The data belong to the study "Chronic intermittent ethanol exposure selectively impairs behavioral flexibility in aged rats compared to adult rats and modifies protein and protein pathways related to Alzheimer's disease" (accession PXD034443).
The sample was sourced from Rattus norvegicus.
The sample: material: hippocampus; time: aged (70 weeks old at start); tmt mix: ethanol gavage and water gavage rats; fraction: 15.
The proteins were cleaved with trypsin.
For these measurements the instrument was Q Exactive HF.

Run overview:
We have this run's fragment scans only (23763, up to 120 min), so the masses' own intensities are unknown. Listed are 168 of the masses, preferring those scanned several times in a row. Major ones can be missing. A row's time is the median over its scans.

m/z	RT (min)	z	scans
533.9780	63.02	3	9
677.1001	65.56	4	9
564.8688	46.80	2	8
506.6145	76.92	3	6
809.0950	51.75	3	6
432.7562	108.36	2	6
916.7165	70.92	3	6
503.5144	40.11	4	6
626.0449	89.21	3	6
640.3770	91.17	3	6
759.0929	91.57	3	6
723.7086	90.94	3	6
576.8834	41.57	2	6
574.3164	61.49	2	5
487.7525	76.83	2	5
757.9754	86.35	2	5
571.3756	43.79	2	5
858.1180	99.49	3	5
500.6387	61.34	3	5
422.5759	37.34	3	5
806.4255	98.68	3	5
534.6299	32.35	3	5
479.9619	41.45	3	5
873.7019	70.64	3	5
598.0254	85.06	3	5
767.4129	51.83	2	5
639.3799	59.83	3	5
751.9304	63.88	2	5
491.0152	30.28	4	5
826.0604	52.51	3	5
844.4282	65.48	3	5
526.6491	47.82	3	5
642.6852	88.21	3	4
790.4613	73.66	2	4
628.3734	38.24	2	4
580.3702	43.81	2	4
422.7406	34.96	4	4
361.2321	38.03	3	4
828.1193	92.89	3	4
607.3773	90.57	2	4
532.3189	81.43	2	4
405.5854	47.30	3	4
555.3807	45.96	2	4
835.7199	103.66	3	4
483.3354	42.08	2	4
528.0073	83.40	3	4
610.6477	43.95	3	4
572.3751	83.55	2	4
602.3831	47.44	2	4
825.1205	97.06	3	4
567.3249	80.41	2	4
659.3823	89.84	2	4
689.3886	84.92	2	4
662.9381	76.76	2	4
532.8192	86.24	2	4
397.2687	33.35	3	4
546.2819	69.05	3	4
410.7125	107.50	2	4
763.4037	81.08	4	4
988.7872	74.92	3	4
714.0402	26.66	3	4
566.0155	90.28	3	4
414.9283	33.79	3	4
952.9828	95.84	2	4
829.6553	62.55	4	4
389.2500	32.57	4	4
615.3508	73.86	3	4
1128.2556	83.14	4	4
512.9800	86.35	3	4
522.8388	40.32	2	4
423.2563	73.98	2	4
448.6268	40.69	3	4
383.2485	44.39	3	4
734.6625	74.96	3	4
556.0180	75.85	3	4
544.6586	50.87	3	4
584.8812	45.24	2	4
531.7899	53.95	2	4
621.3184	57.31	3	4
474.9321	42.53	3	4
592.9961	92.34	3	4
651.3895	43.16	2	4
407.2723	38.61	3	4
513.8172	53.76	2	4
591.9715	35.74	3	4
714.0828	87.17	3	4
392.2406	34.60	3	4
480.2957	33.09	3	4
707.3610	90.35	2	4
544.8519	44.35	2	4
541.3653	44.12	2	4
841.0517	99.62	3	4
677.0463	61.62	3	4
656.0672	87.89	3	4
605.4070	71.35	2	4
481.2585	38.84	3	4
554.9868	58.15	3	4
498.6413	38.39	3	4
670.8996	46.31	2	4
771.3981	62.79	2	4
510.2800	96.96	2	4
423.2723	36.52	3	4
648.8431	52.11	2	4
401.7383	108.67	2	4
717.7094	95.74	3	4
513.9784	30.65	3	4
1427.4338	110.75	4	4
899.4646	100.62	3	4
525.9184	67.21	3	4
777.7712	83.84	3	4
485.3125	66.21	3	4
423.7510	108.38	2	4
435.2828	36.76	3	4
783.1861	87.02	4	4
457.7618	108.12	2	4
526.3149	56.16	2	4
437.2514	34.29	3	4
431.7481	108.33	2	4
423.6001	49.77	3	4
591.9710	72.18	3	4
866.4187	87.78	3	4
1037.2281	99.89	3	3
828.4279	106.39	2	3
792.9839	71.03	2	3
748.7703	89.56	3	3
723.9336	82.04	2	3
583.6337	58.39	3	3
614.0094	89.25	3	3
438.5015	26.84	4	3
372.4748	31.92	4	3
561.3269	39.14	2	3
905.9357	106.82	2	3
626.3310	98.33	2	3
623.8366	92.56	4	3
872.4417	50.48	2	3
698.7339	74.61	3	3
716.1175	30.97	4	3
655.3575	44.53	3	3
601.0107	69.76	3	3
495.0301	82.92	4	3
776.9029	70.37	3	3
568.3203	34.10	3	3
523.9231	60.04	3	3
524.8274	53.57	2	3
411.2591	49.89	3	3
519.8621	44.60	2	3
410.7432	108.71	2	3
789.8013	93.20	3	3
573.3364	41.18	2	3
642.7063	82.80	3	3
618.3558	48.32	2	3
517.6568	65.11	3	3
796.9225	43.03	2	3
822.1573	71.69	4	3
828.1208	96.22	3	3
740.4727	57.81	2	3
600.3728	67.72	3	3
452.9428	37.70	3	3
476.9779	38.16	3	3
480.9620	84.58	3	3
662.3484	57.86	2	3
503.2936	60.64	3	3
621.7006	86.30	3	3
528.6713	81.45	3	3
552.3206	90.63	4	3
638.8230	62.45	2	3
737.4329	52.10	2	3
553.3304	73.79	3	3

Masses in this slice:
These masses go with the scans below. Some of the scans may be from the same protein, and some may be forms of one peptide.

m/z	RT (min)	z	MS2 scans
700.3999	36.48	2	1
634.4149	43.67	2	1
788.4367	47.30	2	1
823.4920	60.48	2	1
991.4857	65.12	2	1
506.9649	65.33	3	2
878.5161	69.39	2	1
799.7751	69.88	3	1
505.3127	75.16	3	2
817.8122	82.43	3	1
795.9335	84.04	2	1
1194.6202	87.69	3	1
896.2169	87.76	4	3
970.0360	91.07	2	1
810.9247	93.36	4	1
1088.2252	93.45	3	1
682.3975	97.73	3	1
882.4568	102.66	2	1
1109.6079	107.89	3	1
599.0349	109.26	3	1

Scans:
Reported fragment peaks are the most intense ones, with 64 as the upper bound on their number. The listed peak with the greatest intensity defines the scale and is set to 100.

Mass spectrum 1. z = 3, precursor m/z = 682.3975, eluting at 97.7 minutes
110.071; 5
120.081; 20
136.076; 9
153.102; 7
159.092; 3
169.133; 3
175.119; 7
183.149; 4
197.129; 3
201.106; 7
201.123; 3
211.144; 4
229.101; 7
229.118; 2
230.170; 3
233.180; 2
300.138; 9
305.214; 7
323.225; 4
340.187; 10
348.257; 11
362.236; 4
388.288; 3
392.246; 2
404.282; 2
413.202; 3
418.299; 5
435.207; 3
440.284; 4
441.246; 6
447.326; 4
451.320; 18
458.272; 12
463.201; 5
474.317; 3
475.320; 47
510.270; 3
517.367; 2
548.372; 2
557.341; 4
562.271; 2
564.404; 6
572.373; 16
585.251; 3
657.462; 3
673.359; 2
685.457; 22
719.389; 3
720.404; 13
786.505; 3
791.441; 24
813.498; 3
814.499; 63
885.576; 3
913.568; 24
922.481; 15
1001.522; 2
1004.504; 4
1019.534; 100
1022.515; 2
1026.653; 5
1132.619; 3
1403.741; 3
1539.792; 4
Putative peptide: [TMTpro]-GIPIEVIPMAYVPVSR
Est. probability: 99%
Protein: Ribose-5-phosphate isomerase (Rpia, D4A7L6)
Fragment ions:
* 136.076 = immonium Y
* 169.133 = int. VP-28
* 175.119 = y1
* 183.149 = int. IP-28
* 197.129 = int. VP
* 201.106 = int. PM-28
* 201.123 = int. EV-28
* 211.144 = int. IP
* 229.101 = int. PM
* 229.118 = int. EV
* 300.138 = int. PMA
* 305.214 = intact tag
* 340.187 = int. PIE
* 362.236 = b1
* 441.246 = y4-17
* 447.326 = a2
* 458.272 = y4
* 463.201 = int. PMAY
* 475.320 = b2
* 510.270 = y9^2
* 557.341 = y5
* 562.271 = int. PMAYV
* 572.373 = b3
* 657.462 = a4
* 685.457 = b4
* 720.404 = y6
* 786.505 = a5
* 791.441 = y7
* 814.499 = b5
* 885.576 = a6
* 913.568 = b6
* 922.481 = y8
* 1001.522 = y9-18
* 1019.534 = y9
* 1026.653 = b7
* 1132.619 = y10

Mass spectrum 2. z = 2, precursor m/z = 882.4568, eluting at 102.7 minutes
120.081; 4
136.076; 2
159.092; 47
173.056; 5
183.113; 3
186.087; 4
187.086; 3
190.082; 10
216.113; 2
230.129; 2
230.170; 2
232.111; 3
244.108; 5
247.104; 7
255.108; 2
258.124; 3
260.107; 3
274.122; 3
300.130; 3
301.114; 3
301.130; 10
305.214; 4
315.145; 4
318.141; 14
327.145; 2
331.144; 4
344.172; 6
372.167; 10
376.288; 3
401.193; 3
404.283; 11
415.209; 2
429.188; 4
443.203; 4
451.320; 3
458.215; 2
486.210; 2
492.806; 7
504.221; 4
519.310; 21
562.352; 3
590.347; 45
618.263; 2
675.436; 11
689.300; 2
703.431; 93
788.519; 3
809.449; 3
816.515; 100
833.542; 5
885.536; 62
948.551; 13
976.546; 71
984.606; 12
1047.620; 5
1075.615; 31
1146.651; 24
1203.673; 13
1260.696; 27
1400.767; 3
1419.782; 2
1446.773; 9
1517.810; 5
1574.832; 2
Putative peptide: [TMTpro]-VDAILC[Carbamidomethyl]VAGGWAGGN
Est. probability: 99%
Protein: Dihydropteridine reductase (Qdpr, P11348)
Fragment ions:
* 159.092 = immonium W
* 173.056 = y2-17
* 186.087 = int. AGG
* 190.082 = y2
* 216.113 = int. GW-28
* 230.129 = int. WA-28
* 232.111 = int. C[Carbamidomethyl]V-28
* 244.108 = int. GW
* 247.104 = y3
* 258.124 = int. WA
* 260.107 = int. C[Carbamidomethyl]V
* 274.122 = int. LC[Carbamidomethyl]
* 300.130 = y4-18
* 301.114 = y4-17
* 301.130 = int. GGW
* 305.214 = intact tag
* 315.145 = int. GWA
* 318.141 = y4
* 331.144 = int. C[Carbamidomethyl]VA
* 372.167 = int. AGGW
* 376.288 = a1
* 404.283 = b1
* 504.221 = y5
* 519.310 = b2
* 562.352 = a3
* 590.347 = b3
* 618.263 = y7
* 675.436 = a4
* 689.300 = y8
* 703.431 = b4
* 788.519 = a5
* 816.515 = b5
* 948.551 = a6
* 976.546 = b6
* 1047.620 = a7
* 1075.615 = b7
* 1146.651 = b8
* 1203.673 = b9
* 1260.696 = b10
* 1446.773 = b11
* 1517.810 = b12
* 1574.832 = b13

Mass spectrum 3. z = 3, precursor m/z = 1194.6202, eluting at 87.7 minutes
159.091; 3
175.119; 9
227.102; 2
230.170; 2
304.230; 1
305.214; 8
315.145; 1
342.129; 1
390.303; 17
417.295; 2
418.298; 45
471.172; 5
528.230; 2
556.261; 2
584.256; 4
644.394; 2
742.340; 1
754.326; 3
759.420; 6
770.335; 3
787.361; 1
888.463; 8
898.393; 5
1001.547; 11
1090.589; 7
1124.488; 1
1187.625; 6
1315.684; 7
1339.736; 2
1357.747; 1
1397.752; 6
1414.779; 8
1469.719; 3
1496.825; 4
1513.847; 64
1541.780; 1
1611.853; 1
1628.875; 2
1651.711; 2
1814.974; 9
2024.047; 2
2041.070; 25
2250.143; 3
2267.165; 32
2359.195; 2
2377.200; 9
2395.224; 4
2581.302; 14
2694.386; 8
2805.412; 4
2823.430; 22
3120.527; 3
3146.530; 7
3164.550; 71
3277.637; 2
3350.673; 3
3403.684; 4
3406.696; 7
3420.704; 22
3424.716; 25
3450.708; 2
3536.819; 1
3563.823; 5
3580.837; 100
Putative peptide: [TMTpro]-IPEDEIWQPEPESVDVPARPITNTFLER
Est. probability: 99%
Protein: Amine oxidase [flavin-containing] B (Maob, P19643)
Fragment ions:
* 159.091 = immonium W
* 175.119 = y1
* 227.102 = int. PE
* 305.214 = intact tag
* 315.145 = int. WQ
* 342.129 = int. PED
* 390.303 = a1
* 418.298 = b1
* 471.172 = int. PEDE
* 528.230 = int. PESVD
* 584.256 = int. PEDEI
* 644.394 = b3
* 759.420 = b4
* 770.335 = int. PEDEIW
* 888.463 = b5
* 1001.547 = b6
* 1090.589 = y9
* 1187.625 = b7
* 1315.684 = b8
* 1397.752 = y12-17
* 1414.779 = y12
* 1469.719 = y25^2
* 1496.825 = y13-17
* 1513.847 = y13
* 1541.780 = b10
* 1611.853 = y14-17
* 1628.875 = y14
* 1814.974 = y16
* 2024.047 = y18-17
* 2041.070 = y18
* 2250.143 = y20-17
* 2267.165 = y20
* 2377.200 = y21-18
* 2395.224 = y21
* 2581.302 = y22
* 2694.386 = y23
* 2805.412 = y24-18
* 2823.430 = y24
* 3146.530 = y27-18
* 3164.550 = y27

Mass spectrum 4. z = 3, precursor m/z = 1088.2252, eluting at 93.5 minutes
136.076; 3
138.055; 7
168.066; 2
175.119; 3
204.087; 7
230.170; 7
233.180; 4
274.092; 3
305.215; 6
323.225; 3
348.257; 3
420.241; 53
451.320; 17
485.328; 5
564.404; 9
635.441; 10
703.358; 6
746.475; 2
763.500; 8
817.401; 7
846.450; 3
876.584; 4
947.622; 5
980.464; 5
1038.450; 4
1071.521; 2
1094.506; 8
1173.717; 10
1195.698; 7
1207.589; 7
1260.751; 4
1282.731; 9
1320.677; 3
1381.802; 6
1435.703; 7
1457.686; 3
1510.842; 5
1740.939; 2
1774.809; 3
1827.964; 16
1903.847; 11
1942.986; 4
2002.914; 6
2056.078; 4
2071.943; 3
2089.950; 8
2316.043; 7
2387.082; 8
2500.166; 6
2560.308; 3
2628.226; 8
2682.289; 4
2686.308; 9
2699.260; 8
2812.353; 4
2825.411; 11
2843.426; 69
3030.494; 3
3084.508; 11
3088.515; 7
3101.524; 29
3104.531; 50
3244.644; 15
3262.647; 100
Putative peptide: [TMTpro]-DPGENYNLLDSTEEVSPEALQALK[TMTpro] with a sodium ion in place of a proton (+21.982 Da); the site is not settled
Est. probability: 90%
Protein: Arylsulfatase A (Arsa, F7FF93)
Fragment ions:
* 136.076 = immonium Y
* 305.215 = intact tag
* 420.241 = b1
* 451.320 = y1
* 564.404 = y2
* 635.441 = y3
* 703.358 = b4
* 746.475 = y4-17
* 763.500 = y4
* 817.401 = b5
* 876.584 = y5
* 947.622 = y6
* 980.464 = b6
* 1094.506 = b7
* 1173.717 = y8
* 1207.589 = b8
* 1260.751 = y9
* 1320.677 = b9
* 1435.703 = b10
* 1510.842 = y11
* 1740.939 = y13
* 1827.964 = y14
* 1903.847 = b14
* 1942.986 = y15
* 2002.914 = b15
* 2056.078 = y16
* 2071.943 = b16-18
* 2089.950 = b16
* 2316.043 = b18
* 2387.082 = b19
* 2500.166 = b20
* 2560.308 = y20
* 2628.226 = b21
* 2699.260 = b22
* 2812.353 = b23
* 2825.411 = y23-18
* 2843.426 = y23
* 3262.647 = parent

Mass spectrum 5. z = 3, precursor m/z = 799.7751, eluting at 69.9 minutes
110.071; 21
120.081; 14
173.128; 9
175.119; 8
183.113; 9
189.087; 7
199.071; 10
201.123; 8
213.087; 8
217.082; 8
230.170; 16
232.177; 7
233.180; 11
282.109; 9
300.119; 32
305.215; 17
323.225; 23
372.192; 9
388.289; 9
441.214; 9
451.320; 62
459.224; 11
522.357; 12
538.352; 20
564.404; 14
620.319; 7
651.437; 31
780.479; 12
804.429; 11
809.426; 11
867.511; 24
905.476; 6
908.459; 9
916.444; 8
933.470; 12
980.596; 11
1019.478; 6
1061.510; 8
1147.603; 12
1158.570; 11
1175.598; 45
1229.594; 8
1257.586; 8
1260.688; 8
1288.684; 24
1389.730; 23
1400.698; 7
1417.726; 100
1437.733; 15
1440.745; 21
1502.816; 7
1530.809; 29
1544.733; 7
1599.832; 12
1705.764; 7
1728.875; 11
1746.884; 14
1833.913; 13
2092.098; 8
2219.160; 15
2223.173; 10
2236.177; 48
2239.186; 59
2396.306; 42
Putative peptide: [TMTpro]-NNRDELELELSESLK[TMTpro]
Est. probability: 99%
Protein: Nuclear mitotic apparatus protein 1 (Numa1, F1LW91)
Fragment ions:
* 173.128 = int. LS-28
* 183.113 = int. LS-18
* 189.087 = int. SE-28
* 199.071 = int. SE-18
* 201.123 = int. LS
* 217.082 = int. SE
* 305.215 = intact tag
* 451.320 = y1
* 564.404 = y2
* 651.437 = y3
* 780.479 = y4
* 804.429 = b4
* 809.426 = b11^2
* 867.511 = y5
* 905.476 = a5
* 908.459 = b13-18^2
* 916.444 = b5-17
* 933.470 = b5
* 980.596 = y6
* 1147.603 = a7
* 1158.570 = b7-17
* 1175.598 = b7
* 1260.688 = a8
* 1288.684 = b8
* 1389.730 = a9
* 1400.698 = b9-17
* 1417.726 = b9
* 1502.816 = a10
* 1530.809 = b10
* 1599.832 = b11-18
* 1728.875 = b12-18
* 1746.884 = b12
* 1833.913 = b13

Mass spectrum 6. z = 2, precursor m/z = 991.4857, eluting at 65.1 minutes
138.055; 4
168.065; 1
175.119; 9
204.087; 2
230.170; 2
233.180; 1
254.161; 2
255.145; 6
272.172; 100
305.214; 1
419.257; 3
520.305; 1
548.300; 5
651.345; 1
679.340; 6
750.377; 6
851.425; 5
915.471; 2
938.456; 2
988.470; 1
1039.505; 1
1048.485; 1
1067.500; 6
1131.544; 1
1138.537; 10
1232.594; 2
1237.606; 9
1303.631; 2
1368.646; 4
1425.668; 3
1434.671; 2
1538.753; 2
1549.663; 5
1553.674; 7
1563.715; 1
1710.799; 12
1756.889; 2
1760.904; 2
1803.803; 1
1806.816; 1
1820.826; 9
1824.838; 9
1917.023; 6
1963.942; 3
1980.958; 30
Putative peptide: [TMTpro]-NEMATSEAVMGLGDPR
Est. probability: 99%
Protein: Gamma-aminobutyric acid receptor subunit beta-2 (Gabrb2, P63138)
Fragment ions:
* 175.119 = y1
* 254.161 = y2-18
* 255.145 = y2-17
* 272.172 = y2
* 305.214 = intact tag
* 419.257 = b1
* 520.305 = a2
* 548.300 = b2
* 651.345 = a3
* 679.340 = b3
* 750.377 = b4
* 851.425 = b5
* 915.471 = y9
* 938.456 = b6
* 1039.505 = a7
* 1067.500 = b7
* 1131.544 = y11
* 1138.537 = b8
* 1232.594 = y12
* 1237.606 = b9
* 1303.631 = y13
* 1368.646 = b10
* 1425.668 = b11
* 1434.671 = y14
* 1538.753 = b12
* 1563.715 = y15
* 1710.799 = b14

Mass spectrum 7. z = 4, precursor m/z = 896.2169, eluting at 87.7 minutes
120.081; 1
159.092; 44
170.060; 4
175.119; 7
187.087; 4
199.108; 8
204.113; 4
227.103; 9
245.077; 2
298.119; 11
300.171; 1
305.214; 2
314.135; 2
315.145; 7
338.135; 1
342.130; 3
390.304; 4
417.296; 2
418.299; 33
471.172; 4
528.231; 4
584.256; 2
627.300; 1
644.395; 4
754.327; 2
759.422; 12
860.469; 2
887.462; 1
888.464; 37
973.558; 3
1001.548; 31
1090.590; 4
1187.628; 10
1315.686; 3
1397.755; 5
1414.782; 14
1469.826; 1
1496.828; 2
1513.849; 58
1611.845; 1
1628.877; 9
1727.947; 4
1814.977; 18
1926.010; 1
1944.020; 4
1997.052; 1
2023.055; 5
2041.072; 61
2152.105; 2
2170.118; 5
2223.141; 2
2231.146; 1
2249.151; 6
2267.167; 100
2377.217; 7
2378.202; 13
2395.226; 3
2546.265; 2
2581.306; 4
The same neutral mass as scan 3, in a different charge state and at about the same time. Recurring here: scan 3's y12, y13, y14, y16, y18, y20, y21 and y22.
Putative peptide: [TMTpro]-IPEDEIWQPEPESVDVPARPITNTFLER
Est. probability: 99%
Protein: Amine oxidase [flavin-containing] B (Maob, P19643)
Fragment ions:
* 120.081 = immonium F
* 159.092 = immonium W
* 175.119 = y1
* 199.108 = int. PE-28
* 227.103 = int. PE
* 245.077 = int. ED
* 300.171 = int. IW
* 305.214 = intact tag
* 314.135 = int. PES
* 315.145 = int. WQ
* 342.130 = int. PED
* 390.304 = a1
* 418.299 = b1
* 471.172 = int. PEDE
* 528.231 = int. PESVD
* 584.256 = int. PEDEI
* 627.300 = int. PESVDV
* 644.395 = b3
* 759.422 = b4
* 860.469 = a5
* 888.464 = b5
* 973.558 = a6
* 1001.548 = b6
* 1090.590 = y9
* 1187.628 = b7
* 1315.686 = b8
* 1397.755 = y12-17
* 1414.782 = y12
* 1496.828 = y13-17
* 1513.849 = y13
* 1611.845 = y14-17
* 1628.877 = y14
* 1727.947 = y15
* 1814.977 = y16
* 1926.010 = y17-18
* 1944.020 = y17
* 2023.055 = y18-18
* 2041.072 = y18
* 2152.105 = y19-18
* 2170.118 = y19
* 2249.151 = y20-18
* 2267.167 = y20
* 2377.217 = y21-18
* 2378.202 = y21-17
* 2395.226 = y21
* 2581.306 = y22

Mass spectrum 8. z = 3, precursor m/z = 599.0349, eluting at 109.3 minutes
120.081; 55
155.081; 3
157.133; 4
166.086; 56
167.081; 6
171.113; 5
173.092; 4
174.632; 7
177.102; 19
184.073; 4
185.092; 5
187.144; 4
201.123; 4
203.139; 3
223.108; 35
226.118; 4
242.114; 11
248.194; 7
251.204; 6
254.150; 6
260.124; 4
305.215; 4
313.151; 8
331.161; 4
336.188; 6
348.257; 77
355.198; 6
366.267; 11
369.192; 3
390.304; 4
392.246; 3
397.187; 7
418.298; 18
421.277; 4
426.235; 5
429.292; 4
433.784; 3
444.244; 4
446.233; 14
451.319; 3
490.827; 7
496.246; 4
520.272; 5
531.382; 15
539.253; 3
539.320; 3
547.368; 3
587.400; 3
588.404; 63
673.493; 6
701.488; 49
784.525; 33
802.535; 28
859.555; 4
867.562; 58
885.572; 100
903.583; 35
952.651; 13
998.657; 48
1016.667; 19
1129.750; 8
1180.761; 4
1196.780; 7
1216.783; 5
Putative peptide: [TMTpro]-LLGLTTILSATALGF
Est. probability: 99%
Protein: Amine oxidase [flavin-containing] B (Maob, P19643)
Fragment ions:
* 120.081 = immonium F
* 155.081 = int. AT-18
* 166.086 = y1
* 171.113 = int. LG
* 173.092 = int. AT
* 201.123 = int. LS
* 223.108 = y2
* 242.114 = int. SAT-18
* 260.124 = int. SAT
* 305.215 = intact tag
* 331.161 = int. SATA
* 336.188 = y3
* 390.304 = a1
* 418.298 = b1
* 531.382 = b2
* 588.404 = b3
* 673.493 = a4
* 701.488 = b4
* 784.525 = b5-18
* 802.535 = b5
* 885.572 = b6-18
* 903.583 = b6
* 998.657 = b7-18
* 1016.667 = b7
* 1129.750 = b8
* 1216.783 = b9

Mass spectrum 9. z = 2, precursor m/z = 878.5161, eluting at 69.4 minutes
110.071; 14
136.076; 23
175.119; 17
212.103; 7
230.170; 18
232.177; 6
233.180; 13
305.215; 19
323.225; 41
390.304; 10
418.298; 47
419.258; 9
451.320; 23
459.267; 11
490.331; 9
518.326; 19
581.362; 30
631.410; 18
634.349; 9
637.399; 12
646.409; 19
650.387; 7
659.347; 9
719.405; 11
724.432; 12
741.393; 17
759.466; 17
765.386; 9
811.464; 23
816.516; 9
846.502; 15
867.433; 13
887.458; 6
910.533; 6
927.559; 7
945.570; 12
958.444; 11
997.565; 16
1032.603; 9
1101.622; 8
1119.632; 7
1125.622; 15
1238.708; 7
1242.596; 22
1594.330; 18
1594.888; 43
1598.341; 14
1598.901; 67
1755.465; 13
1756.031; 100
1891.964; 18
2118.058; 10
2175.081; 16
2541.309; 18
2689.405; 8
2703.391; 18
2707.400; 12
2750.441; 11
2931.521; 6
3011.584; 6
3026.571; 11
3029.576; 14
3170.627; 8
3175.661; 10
Putative peptide: [TMTpro]-GGVIQSVSSWK[TMTpro]
Est. probability: 99%
Protein: Uncharacterized protein RGD1308601_predicted (Ark2n, A6KMV4)
Fragment ions:
* 305.215 = intact tag
* 419.258 = b2
* 451.320 = y1
* 490.331 = a3
* 518.326 = b3
* 631.410 = b4
* 637.399 = y2
* 724.432 = y3
* 759.466 = b5
* 811.464 = y4
* 846.502 = b6
* 910.533 = y5
* 927.559 = b7-18
* 945.570 = b7
* 997.565 = y6
* 1032.603 = b8
* 1101.622 = b9-18
* 1119.632 = b9
* 1125.622 = y7
* 1238.708 = y8
* 1756.031 = parent

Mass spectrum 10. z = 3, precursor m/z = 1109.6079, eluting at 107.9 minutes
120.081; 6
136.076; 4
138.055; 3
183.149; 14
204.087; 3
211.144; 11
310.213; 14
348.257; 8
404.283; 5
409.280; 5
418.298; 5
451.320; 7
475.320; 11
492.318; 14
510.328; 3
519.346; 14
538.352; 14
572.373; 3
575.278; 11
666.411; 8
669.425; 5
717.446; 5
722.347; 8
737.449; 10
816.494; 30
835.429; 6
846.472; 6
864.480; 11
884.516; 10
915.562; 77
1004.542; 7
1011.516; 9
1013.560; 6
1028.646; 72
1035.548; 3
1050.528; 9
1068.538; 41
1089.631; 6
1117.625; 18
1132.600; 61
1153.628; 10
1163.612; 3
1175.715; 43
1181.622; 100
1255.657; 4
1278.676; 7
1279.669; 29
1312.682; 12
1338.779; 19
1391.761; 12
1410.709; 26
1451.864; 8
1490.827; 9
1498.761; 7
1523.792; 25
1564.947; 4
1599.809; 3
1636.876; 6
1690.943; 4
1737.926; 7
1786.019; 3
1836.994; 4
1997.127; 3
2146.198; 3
Putative peptide: [TMTpro]-VAPPFVLFYLIYTWGNQEFAQSK[TMTpro]
Est. probability: 99%
Protein: Cytochrome b-c1 complex subunit 8 (Uqcrq, Q7TQ16)
Fragment ions:
* 120.081 = immonium F
* 136.076 = immonium Y
* 404.283 = b1
* 451.320 = y1
* 475.320 = b2
* 538.352 = y2
* 572.373 = b3
* 666.411 = y3
* 669.425 = b4
* 737.449 = y4
* 816.494 = b5
* 884.516 = y5
* 915.562 = b6
* 1013.560 = y6
* 1028.646 = b7
* 1175.715 = b8
* 1255.657 = y8
* 1312.682 = y9
* 1338.779 = b9
* 1451.864 = b10
* 1498.761 = y10
* 1564.947 = b11
* 1599.809 = y11
* 1997.127 = b14-18

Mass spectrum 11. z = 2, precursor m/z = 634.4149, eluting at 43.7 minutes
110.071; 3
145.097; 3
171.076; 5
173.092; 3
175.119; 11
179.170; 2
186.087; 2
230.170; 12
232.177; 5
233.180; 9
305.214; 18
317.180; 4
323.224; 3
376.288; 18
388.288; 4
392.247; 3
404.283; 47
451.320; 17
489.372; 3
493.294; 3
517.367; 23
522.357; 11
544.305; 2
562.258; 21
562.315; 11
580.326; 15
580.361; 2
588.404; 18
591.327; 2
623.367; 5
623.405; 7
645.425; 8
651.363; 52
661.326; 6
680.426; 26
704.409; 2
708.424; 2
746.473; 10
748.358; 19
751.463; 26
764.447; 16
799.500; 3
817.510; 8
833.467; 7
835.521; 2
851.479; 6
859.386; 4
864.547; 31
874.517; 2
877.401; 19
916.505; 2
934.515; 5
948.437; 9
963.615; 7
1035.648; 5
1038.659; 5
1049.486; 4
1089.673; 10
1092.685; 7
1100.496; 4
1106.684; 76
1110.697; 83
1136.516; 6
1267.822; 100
Putative peptide: [TMTpro]-VIAGTAK[TMTpro]
Est. probability: 99%
Protein: Mitochondrial inner membrane m-AAA protease component paraplegin (Spg7, Q7TT47)
Fragment ions:
* 305.214 = intact tag
* 376.288 = a1
* 404.283 = b1
* 451.320 = y1
* 489.372 = a2
* 517.367 = b2
* 522.357 = y2
* 588.404 = b3
* 623.405 = y3
* 645.425 = b4
* 680.426 = y4
* 746.473 = b5
* 751.463 = y5
* 799.500 = b6-18
* 817.510 = b6
* 864.547 = y6
* 1267.822 = parent

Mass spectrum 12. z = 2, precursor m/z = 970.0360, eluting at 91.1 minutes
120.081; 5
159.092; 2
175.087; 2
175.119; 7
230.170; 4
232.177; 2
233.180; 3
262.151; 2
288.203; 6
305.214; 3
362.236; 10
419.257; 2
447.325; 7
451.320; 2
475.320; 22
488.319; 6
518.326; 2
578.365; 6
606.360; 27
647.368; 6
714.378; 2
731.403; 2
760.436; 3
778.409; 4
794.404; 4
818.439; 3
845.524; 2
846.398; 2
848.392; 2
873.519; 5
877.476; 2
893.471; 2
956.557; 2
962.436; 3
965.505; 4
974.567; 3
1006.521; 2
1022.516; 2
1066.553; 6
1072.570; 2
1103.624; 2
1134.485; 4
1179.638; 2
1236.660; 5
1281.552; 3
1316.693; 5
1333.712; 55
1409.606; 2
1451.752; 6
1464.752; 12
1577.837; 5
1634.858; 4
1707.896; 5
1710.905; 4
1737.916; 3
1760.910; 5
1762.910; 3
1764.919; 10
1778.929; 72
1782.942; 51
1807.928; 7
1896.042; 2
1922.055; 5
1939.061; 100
Putative peptide: [TMTpro]-GLMPGLTFSNELISR
Est. probability: 99%
Protein: ribonucleoside-diphosphate reductase (Rrm2b, D4ADQ1)
Fragment ions:
* 120.081 = immonium F
* 175.119 = y1
* 262.151 = y2
* 305.214 = intact tag
* 362.236 = b1
* 447.325 = a2
* 475.320 = b2
* 488.319 = y4
* 578.365 = a3
* 606.360 = b3
* 714.378 = y6-17
* 731.403 = y6
* 760.436 = b5
* 818.439 = y7
* 845.524 = a6
* 873.519 = b6
* 956.557 = b7-18
* 965.505 = y8
* 974.567 = b7
* 1066.553 = y9
* 1103.624 = b8-18
* 1179.638 = y10
* 1236.660 = y11
* 1316.693 = y12-17
* 1333.712 = y12
* 1451.752 = b11
* 1464.752 = y13
* 1577.837 = y14
* 1939.061 = parent
Looks chimeric with: [TMTpro]-NVEM[Oxidation]VEGNQGQMC[Carbamidomethyl]INMEWGAFGDNGC[Carbamidomethyl]LDDIR, charge 4, m/z 970.68; its peaks: y2 288.203, b2 518.326, b3 647.368, b4 794.404, y7 848.392, b5 893.471, y8 962.436, b6 1022.516, y10 1134.485, y11 1281.552, y13 1409.606

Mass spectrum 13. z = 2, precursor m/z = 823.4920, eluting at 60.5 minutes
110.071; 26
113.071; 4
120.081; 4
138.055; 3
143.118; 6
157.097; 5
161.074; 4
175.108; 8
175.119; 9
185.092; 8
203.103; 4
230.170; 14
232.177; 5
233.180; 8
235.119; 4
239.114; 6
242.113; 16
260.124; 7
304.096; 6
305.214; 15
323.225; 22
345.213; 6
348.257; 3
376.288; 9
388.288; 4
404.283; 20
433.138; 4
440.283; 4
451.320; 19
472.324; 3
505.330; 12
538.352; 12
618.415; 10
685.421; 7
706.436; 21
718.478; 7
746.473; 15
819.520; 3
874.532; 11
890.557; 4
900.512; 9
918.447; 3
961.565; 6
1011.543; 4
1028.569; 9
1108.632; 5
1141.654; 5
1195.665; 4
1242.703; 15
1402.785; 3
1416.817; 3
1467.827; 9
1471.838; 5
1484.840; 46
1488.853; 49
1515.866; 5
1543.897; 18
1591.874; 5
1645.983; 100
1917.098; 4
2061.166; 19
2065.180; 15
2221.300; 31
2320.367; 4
Putative peptide: [TMTpro]-VTLQQSFSK[TMTpro]
Est. probability: 99%
Protein: Disco-interacting protein 2 homolog B (Dip2b, A0ABK0M0J6)
Fragment ions:
* 120.081 = immonium F
* 305.214 = intact tag
* 376.288 = a1
* 404.283 = b1
* 451.320 = y1
* 505.330 = b2
* 538.352 = y2
* 618.415 = b3
* 685.421 = y3
* 718.478 = a4
* 746.473 = b4
* 874.532 = b5
* 900.512 = y5
* 961.565 = b6
* 1011.543 = y6-17
* 1028.569 = y6
* 1108.632 = b7
* 1141.654 = y7
* 1195.665 = b8
* 1242.703 = y8
* 1645.983 = parent

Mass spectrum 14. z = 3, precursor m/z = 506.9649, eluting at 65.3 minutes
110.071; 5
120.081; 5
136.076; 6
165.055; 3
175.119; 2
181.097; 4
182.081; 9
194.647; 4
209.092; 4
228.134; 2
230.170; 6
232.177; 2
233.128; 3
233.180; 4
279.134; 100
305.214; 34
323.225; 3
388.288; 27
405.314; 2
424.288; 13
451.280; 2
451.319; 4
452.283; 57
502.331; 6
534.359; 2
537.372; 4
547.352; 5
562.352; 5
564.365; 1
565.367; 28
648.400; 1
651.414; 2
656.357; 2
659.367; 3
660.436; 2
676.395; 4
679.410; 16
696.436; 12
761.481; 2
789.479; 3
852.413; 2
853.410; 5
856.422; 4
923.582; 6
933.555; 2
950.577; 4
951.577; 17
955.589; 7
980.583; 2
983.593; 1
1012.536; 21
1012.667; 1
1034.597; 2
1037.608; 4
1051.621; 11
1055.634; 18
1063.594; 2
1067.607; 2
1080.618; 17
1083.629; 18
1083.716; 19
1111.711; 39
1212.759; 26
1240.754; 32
Putative peptide: [TMTpro]-FLNK[TMTpro]EPY
Est. probability: 99%
Protein: Carboxypeptidase (Ctsa, A6JXC2)
Fragment ions:
* 120.081 = immonium F
* 136.076 = immonium Y
* 182.081 = y1
* 228.134 = int. LN
* 279.134 = y2
* 305.214 = intact tag
* 424.288 = a1
* 452.283 = b1
* 534.359 = int. K[TMTpro]E-28
* 537.372 = a2
* 547.352 = b2-18
* 562.352 = int. K[TMTpro]E
* 565.367 = b2
* 651.414 = a3
* 660.436 = int. LNK[TMTpro]
* 676.395 = int. NK[TMTpro]E
* 679.410 = b3
* 789.479 = int. LNK[TMTpro]E
* 1067.607 = y6
* 1083.716 = a4
* 1111.711 = b4
* 1212.759 = a5
* 1240.754 = b5

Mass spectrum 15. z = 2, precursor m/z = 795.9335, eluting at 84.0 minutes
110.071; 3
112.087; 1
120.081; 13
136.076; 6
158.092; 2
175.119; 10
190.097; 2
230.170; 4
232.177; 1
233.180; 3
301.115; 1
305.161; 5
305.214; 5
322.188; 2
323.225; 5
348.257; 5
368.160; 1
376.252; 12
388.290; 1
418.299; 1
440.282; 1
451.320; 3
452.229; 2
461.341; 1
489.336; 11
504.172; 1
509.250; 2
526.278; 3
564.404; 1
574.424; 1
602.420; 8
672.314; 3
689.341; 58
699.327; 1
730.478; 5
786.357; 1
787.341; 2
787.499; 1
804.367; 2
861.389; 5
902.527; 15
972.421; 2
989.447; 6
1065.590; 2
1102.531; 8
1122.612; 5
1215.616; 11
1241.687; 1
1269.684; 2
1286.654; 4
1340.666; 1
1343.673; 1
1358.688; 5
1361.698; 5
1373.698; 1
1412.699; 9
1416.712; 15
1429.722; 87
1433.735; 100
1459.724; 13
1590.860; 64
Putative peptide: [TMTpro]-ALLQGDYGFFR
Est. probability: 99%
Protein: Solute carrier family 12 member 9 (Slc12a9, Q66HR0)
Fragment ions:
* 112.087 = immonium R-17
* 120.081 = immonium F
* 136.076 = immonium Y
* 158.092 = y1-17
* 175.119 = y1
* 301.115 = int. QGD
* 305.161 = y2-17
* 305.214 = intact tag
* 322.188 = y2
* 348.257 = a1
* 368.160 = int. YGF
* 376.252 = b1
* 452.229 = y3-17
* 461.341 = a2
* 489.336 = b2
* 509.250 = y4-17
* 526.278 = y4
* 574.424 = a3
* 602.420 = b3
* 672.314 = y5-17
* 689.341 = y5
* 730.478 = b4
* 786.357 = y6-18
* 787.341 = y6-17
* 787.499 = b5
* 804.367 = y6
* 861.389 = y7
* 902.527 = b6
* 972.421 = y8-17
* 989.447 = y8
* 1065.590 = b7
* 1102.531 = y9
* 1122.612 = b8
* 1215.616 = y10
* 1241.687 = a9
* 1269.684 = b9
* 1590.860 = parent

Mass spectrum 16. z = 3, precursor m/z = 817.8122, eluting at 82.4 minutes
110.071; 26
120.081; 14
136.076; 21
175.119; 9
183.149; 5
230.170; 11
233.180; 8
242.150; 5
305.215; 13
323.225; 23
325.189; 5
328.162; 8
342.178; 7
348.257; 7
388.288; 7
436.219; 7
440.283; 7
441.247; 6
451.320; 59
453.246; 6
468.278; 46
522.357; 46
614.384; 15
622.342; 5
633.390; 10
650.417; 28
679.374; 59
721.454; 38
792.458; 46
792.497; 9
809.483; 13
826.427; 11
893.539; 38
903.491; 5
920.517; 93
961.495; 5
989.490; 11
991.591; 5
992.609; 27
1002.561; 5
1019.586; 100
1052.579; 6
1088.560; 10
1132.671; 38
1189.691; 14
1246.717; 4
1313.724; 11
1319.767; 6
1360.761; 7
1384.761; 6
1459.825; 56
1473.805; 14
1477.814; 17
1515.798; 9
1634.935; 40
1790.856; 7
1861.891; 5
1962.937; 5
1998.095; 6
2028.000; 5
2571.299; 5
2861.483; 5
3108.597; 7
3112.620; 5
Putative peptide: [TMTpro]-YPNLQVIGGNVVTAAQAK[TMTpro]
Est. probability: 99%
Protein: Inosine-5'-monophosphate dehydrogenase 2 (Impdh2, E9PU28)
Fragment ions:
* 136.076 = immonium Y
* 242.150 = int. LQ
* 305.215 = intact tag
* 325.189 = int. PNL
* 328.162 = int. GGNV
* 342.178 = int. IGGN
* 440.283 = a1
* 451.320 = y1
* 453.246 = int. PNLQ
* 468.278 = b1
* 522.357 = y2
* 633.390 = y3-17
* 650.417 = y3
* 679.374 = b3
* 721.454 = y4
* 792.458 = b4
* 792.497 = y5
* 893.539 = y6
* 903.491 = b5-17
* 920.517 = b5
* 991.591 = a6
* 992.609 = y7
* 1002.561 = b6-17
* 1019.586 = b6
* 1132.671 = b7
* 1189.691 = b8
* 1246.717 = b9
* 1319.767 = y11
* 1360.761 = b10
* 1459.825 = b11

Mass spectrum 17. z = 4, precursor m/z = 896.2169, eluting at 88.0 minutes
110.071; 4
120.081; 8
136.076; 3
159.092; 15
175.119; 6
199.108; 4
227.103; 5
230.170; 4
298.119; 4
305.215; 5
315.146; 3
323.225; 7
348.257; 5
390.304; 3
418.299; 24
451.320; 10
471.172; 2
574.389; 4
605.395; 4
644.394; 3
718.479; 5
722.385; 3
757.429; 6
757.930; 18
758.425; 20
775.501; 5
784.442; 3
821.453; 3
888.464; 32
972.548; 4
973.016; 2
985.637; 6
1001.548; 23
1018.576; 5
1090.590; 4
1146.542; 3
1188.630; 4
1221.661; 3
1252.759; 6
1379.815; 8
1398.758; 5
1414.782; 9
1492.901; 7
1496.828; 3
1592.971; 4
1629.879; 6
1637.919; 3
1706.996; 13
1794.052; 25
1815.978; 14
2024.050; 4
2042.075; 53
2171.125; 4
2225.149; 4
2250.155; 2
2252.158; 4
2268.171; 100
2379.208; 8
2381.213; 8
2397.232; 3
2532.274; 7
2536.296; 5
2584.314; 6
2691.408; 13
The same precursor as scan 7 and at about the same time. Shared peaks include scan 7's b1, b3, b5, b6, y1, y9 and y12.
Putative peptide: [TMTpro]-IPEDEIWQPEPESVDVPARPITNTFLER
Est. probability: 90%
Protein: Amine oxidase [flavin-containing] B (Maob, P19643)
Fragment ions:
* 120.081 = immonium F
* 159.092 = immonium W
* 175.119 = y1
* 305.215 = intact tag
* 390.304 = a1
* 418.299 = b1
* 471.172 = int. PEDE
* 644.394 = b3
* 757.429 = y13^2
* 888.464 = b5
* 1001.548 = b6
* 1090.590 = y9
* 1414.782 = y12
* 1496.828 = y13-17
* 2024.050 = y18-17
* 2250.155 = y20-17

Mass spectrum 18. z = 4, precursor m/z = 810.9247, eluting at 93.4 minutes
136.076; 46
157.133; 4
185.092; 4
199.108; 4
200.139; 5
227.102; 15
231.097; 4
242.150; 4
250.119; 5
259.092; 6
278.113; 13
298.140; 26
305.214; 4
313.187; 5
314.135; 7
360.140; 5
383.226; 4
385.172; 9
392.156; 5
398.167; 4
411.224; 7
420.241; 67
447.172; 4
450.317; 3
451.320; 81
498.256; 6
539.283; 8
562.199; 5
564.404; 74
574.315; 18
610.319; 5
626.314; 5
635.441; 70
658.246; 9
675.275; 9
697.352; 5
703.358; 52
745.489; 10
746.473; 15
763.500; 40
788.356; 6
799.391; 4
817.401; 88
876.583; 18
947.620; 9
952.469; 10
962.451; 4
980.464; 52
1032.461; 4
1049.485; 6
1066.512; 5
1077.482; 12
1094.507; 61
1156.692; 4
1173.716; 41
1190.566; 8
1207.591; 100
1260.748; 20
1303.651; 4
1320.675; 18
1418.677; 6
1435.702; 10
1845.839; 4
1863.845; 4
Relative to scan 4, this peptide measures about 21.98 Da lighter. The peaks in common include scan 4's y1, y2, y3, y4, y5, y6, y8 and y9.
Putative peptide: [TMTpro]-DPGENYNLLDSTEEVSPEALQALK[TMTpro]
Est. probability: 99%
Protein: Arylsulfatase A (Arsa, F7FF93)
Fragment ions:
* 136.076 = immonium Y
* 185.092 = int. SP
* 199.108 = int. PE-28
* 227.102 = int. PE
* 231.097 = int. TE
* 242.150 = int. LQ
* 250.119 = int. NY-28
* 259.092 = int. EE
* 278.113 = int. NY
* 298.140 = int. PEA
* 305.214 = intact tag
* 313.187 = int. ALQ
* 314.135 = int. SPE
* 360.140 = int. TEE
* 385.172 = int. SPEA
* 392.156 = int. NYN
* 398.167 = int. PGEN
* 411.224 = int. PEAL
* 420.241 = b1
* 447.172 = int. STEE
* 451.320 = y1
* 539.283 = int. PEALQ
* 564.404 = y2
* 574.315 = b3
* 610.319 = int. PEALQA
* 635.441 = y3
* 675.275 = int. PGENYN
* 703.358 = b4
* 745.489 = y4-18
* 746.473 = y4-17
* 763.500 = y4
* 799.391 = b5-18
* 817.401 = b5
* 876.583 = y5
* 947.620 = y6
* 952.469 = a6
* 962.451 = b6-18
* 980.464 = b6
* 1066.512 = a7
* 1077.482 = b7-17
* 1094.507 = b7
* 1156.692 = y8-17
* 1173.716 = y8
* 1190.566 = b8-17
* 1207.591 = b8
* 1260.748 = y9
* 1303.651 = b9-17
* 1320.675 = b9
* 1418.677 = b10-17
* 1435.702 = b10
* 1863.845 = b14-18

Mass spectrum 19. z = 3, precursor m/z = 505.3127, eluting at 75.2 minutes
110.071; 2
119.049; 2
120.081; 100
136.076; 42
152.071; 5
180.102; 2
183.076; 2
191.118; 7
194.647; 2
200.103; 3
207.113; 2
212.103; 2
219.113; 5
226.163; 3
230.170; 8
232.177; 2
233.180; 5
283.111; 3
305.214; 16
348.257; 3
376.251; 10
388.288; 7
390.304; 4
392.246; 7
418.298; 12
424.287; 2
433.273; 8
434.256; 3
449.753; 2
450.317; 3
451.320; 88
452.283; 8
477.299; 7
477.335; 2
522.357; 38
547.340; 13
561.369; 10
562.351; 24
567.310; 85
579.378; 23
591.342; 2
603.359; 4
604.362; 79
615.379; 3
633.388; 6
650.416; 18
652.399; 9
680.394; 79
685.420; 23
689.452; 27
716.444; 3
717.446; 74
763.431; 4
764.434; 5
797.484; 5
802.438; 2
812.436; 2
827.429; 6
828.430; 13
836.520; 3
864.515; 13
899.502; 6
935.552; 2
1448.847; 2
Putative peptide: [TMTpro]-LEGIFAQK[TMTpro]
Est. probability: 99%
Protein: Deoxyribonuclease-2-alpha (Dnase2, Q9QZK8)
Fragment ions:
* 120.081 = immonium F
* 191.118 = int. FA-28
* 200.103 = int. AQ
* 219.113 = int. FA
* 226.163 = y1^2
* 305.214 = intact tag
* 390.304 = a1
* 418.298 = b1
* 451.320 = y1
* 547.340 = b2
* 561.369 = y2-18
* 562.351 = y2-17
* 579.378 = y2
* 604.362 = b3
* 633.388 = y3-17
* 650.416 = y3
* 689.452 = a4
* 717.446 = b4
* 797.484 = y4
* 836.520 = a5
* 864.515 = b5
* 935.552 = b6

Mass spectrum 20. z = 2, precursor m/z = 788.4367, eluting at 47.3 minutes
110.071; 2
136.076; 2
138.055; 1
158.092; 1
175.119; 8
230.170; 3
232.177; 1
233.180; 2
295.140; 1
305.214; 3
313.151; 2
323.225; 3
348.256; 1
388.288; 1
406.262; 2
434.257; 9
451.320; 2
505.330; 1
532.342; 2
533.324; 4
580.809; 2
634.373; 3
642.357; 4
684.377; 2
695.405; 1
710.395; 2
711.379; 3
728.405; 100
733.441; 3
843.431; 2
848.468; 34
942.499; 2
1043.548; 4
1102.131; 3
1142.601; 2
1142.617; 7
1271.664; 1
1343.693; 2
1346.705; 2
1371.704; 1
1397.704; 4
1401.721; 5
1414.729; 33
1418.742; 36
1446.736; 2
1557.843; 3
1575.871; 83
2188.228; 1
Putative peptide: [TMTpro]-EVTVDPNTVAAR
Est. probability: 99%
Protein: Transmembrane protein 74 (Tmem74, A0A8I5ZWY5)
Fragment ions:
* 158.092 = y1-17
* 175.119 = y1
* 295.140 = int. PNT-18
* 305.214 = intact tag
* 313.151 = int. PNT
* 406.262 = a1
* 434.257 = b1
* 505.330 = a2
* 533.324 = b2
* 634.373 = b3
* 710.395 = y7-18
* 711.379 = y7-17
* 728.405 = y7
* 733.441 = b4
* 843.431 = y8
* 848.468 = b5
* 942.499 = y9
* 1043.548 = y10
* 1142.601 = b8-18
* 1142.617 = y11
* 1575.871 = parent

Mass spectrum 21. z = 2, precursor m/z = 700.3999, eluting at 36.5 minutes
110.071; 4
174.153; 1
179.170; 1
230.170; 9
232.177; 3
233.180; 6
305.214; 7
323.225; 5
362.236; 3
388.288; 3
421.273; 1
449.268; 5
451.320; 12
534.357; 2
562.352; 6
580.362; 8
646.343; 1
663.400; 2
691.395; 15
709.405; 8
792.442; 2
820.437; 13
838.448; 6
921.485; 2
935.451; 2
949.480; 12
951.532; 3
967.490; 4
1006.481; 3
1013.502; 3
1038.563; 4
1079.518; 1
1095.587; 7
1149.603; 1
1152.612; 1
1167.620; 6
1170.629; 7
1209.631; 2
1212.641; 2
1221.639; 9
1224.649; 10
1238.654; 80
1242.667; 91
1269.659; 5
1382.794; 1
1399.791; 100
Putative peptide: [TMTpro]-GSLEEEK[TMTpro]
Est. probability: 99%
Protein: Nuclear mitotic apparatus protein 1 (Numa1, F1LW91)
Fragment ions:
* 305.214 = intact tag
* 362.236 = b1
* 421.273 = a2
* 449.268 = b2
* 451.320 = y1
* 534.357 = a3
* 562.352 = b3
* 580.362 = y2
* 663.400 = a4
* 691.395 = b4
* 709.405 = y3
* 792.442 = a5
* 820.437 = b5
* 838.448 = y4
* 921.485 = a6
* 949.480 = b6
* 951.532 = y5
* 1038.563 = y6
* 1399.791 = parent

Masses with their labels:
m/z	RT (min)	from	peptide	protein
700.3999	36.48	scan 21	[TMTpro]-GSLEEEK[TMTpro]	Numa1
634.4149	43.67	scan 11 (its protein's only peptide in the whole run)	[TMTpro]-VIAGTAK[TMTpro]	Spg7 (rests on one peptide)
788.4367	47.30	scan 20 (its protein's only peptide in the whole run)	[TMTpro]-EVTVDPNTVAAR	Tmem74 (rests on one peptide)
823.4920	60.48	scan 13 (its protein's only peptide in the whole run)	[TMTpro]-VTLQQSFSK[TMTpro]	Dip2b (rests on one peptide)
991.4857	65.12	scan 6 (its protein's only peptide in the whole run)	[TMTpro]-NEMATSEAVMGLGDPR	Gabrb2 (rests on one peptide)
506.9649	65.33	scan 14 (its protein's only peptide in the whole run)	[TMTpro]-FLNK[TMTpro]EPY	Ctsa (rests on one peptide)
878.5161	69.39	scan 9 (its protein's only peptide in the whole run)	[TMTpro]-GGVIQSVSSWK[TMTpro]	Ark2n (rests on one peptide)
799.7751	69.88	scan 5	[TMTpro]-NNRDELELELSESLK[TMTpro]	Numa1
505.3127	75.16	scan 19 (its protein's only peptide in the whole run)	[TMTpro]-LEGIFAQK[TMTpro]	Dnase2 (rests on one peptide)
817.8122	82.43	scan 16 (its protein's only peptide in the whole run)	[TMTpro]-YPNLQVIGGNVVTAAQAK[TMTpro]	Impdh2 (rests on one peptide)
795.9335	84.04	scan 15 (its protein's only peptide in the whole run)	[TMTpro]-ALLQGDYGFFR	Slc12a9 (rests on one peptide)
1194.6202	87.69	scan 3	[TMTpro]-IPEDEIWQPEPESVDVPARPITNTFLER	Maob
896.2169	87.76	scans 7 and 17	[TMTpro]-IPEDEIWQPEPESVDVPARPITNTFLER	Maob
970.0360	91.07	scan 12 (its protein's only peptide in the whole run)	[TMTpro]-GLMPGLTFSNELISR	Rrm2b (rests on one peptide)
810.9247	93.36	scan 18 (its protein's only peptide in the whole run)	[TMTpro]-DPGENYNLLDSTEEVSPEALQALK[TMTpro]	Arsa (rests on one peptide)
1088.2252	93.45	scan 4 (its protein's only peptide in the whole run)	[TMTpro]-DPGENYNLLDSTEEVSPEALQALK[TMTpro] with a sodium ion in place of a proton (+21.982 Da) (unlocalised)	Arsa (rests on one peptide)
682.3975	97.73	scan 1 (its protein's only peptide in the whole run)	[TMTpro]-GIPIEVIPMAYVPVSR	Rpia (rests on one peptide)
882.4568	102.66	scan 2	[TMTpro]-VDAILC[Carbamidomethyl]VAGGWAGGN	Qdpr
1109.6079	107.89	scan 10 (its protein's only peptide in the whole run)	[TMTpro]-VAPPFVLFYLIYTWGNQEFAQSK[TMTpro]	Uqcrq (rests on one peptide)
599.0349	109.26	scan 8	[TMTpro]-LLGLTTILSATALGF	Maob

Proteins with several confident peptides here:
- Scans 3, 7, 8 and 17: 2 peptides of Amine oxidase [flavin-containing] B (Maob, P19643). These scans cover residues 457-484 and 495-509 of its 520 residues.
- Scans 5 and 21: 2 peptides of Nuclear mitotic apparatus protein 1 (Numa1, F1LW91). These scans cover residues 226-240 and 710-716 of its 2106 residues.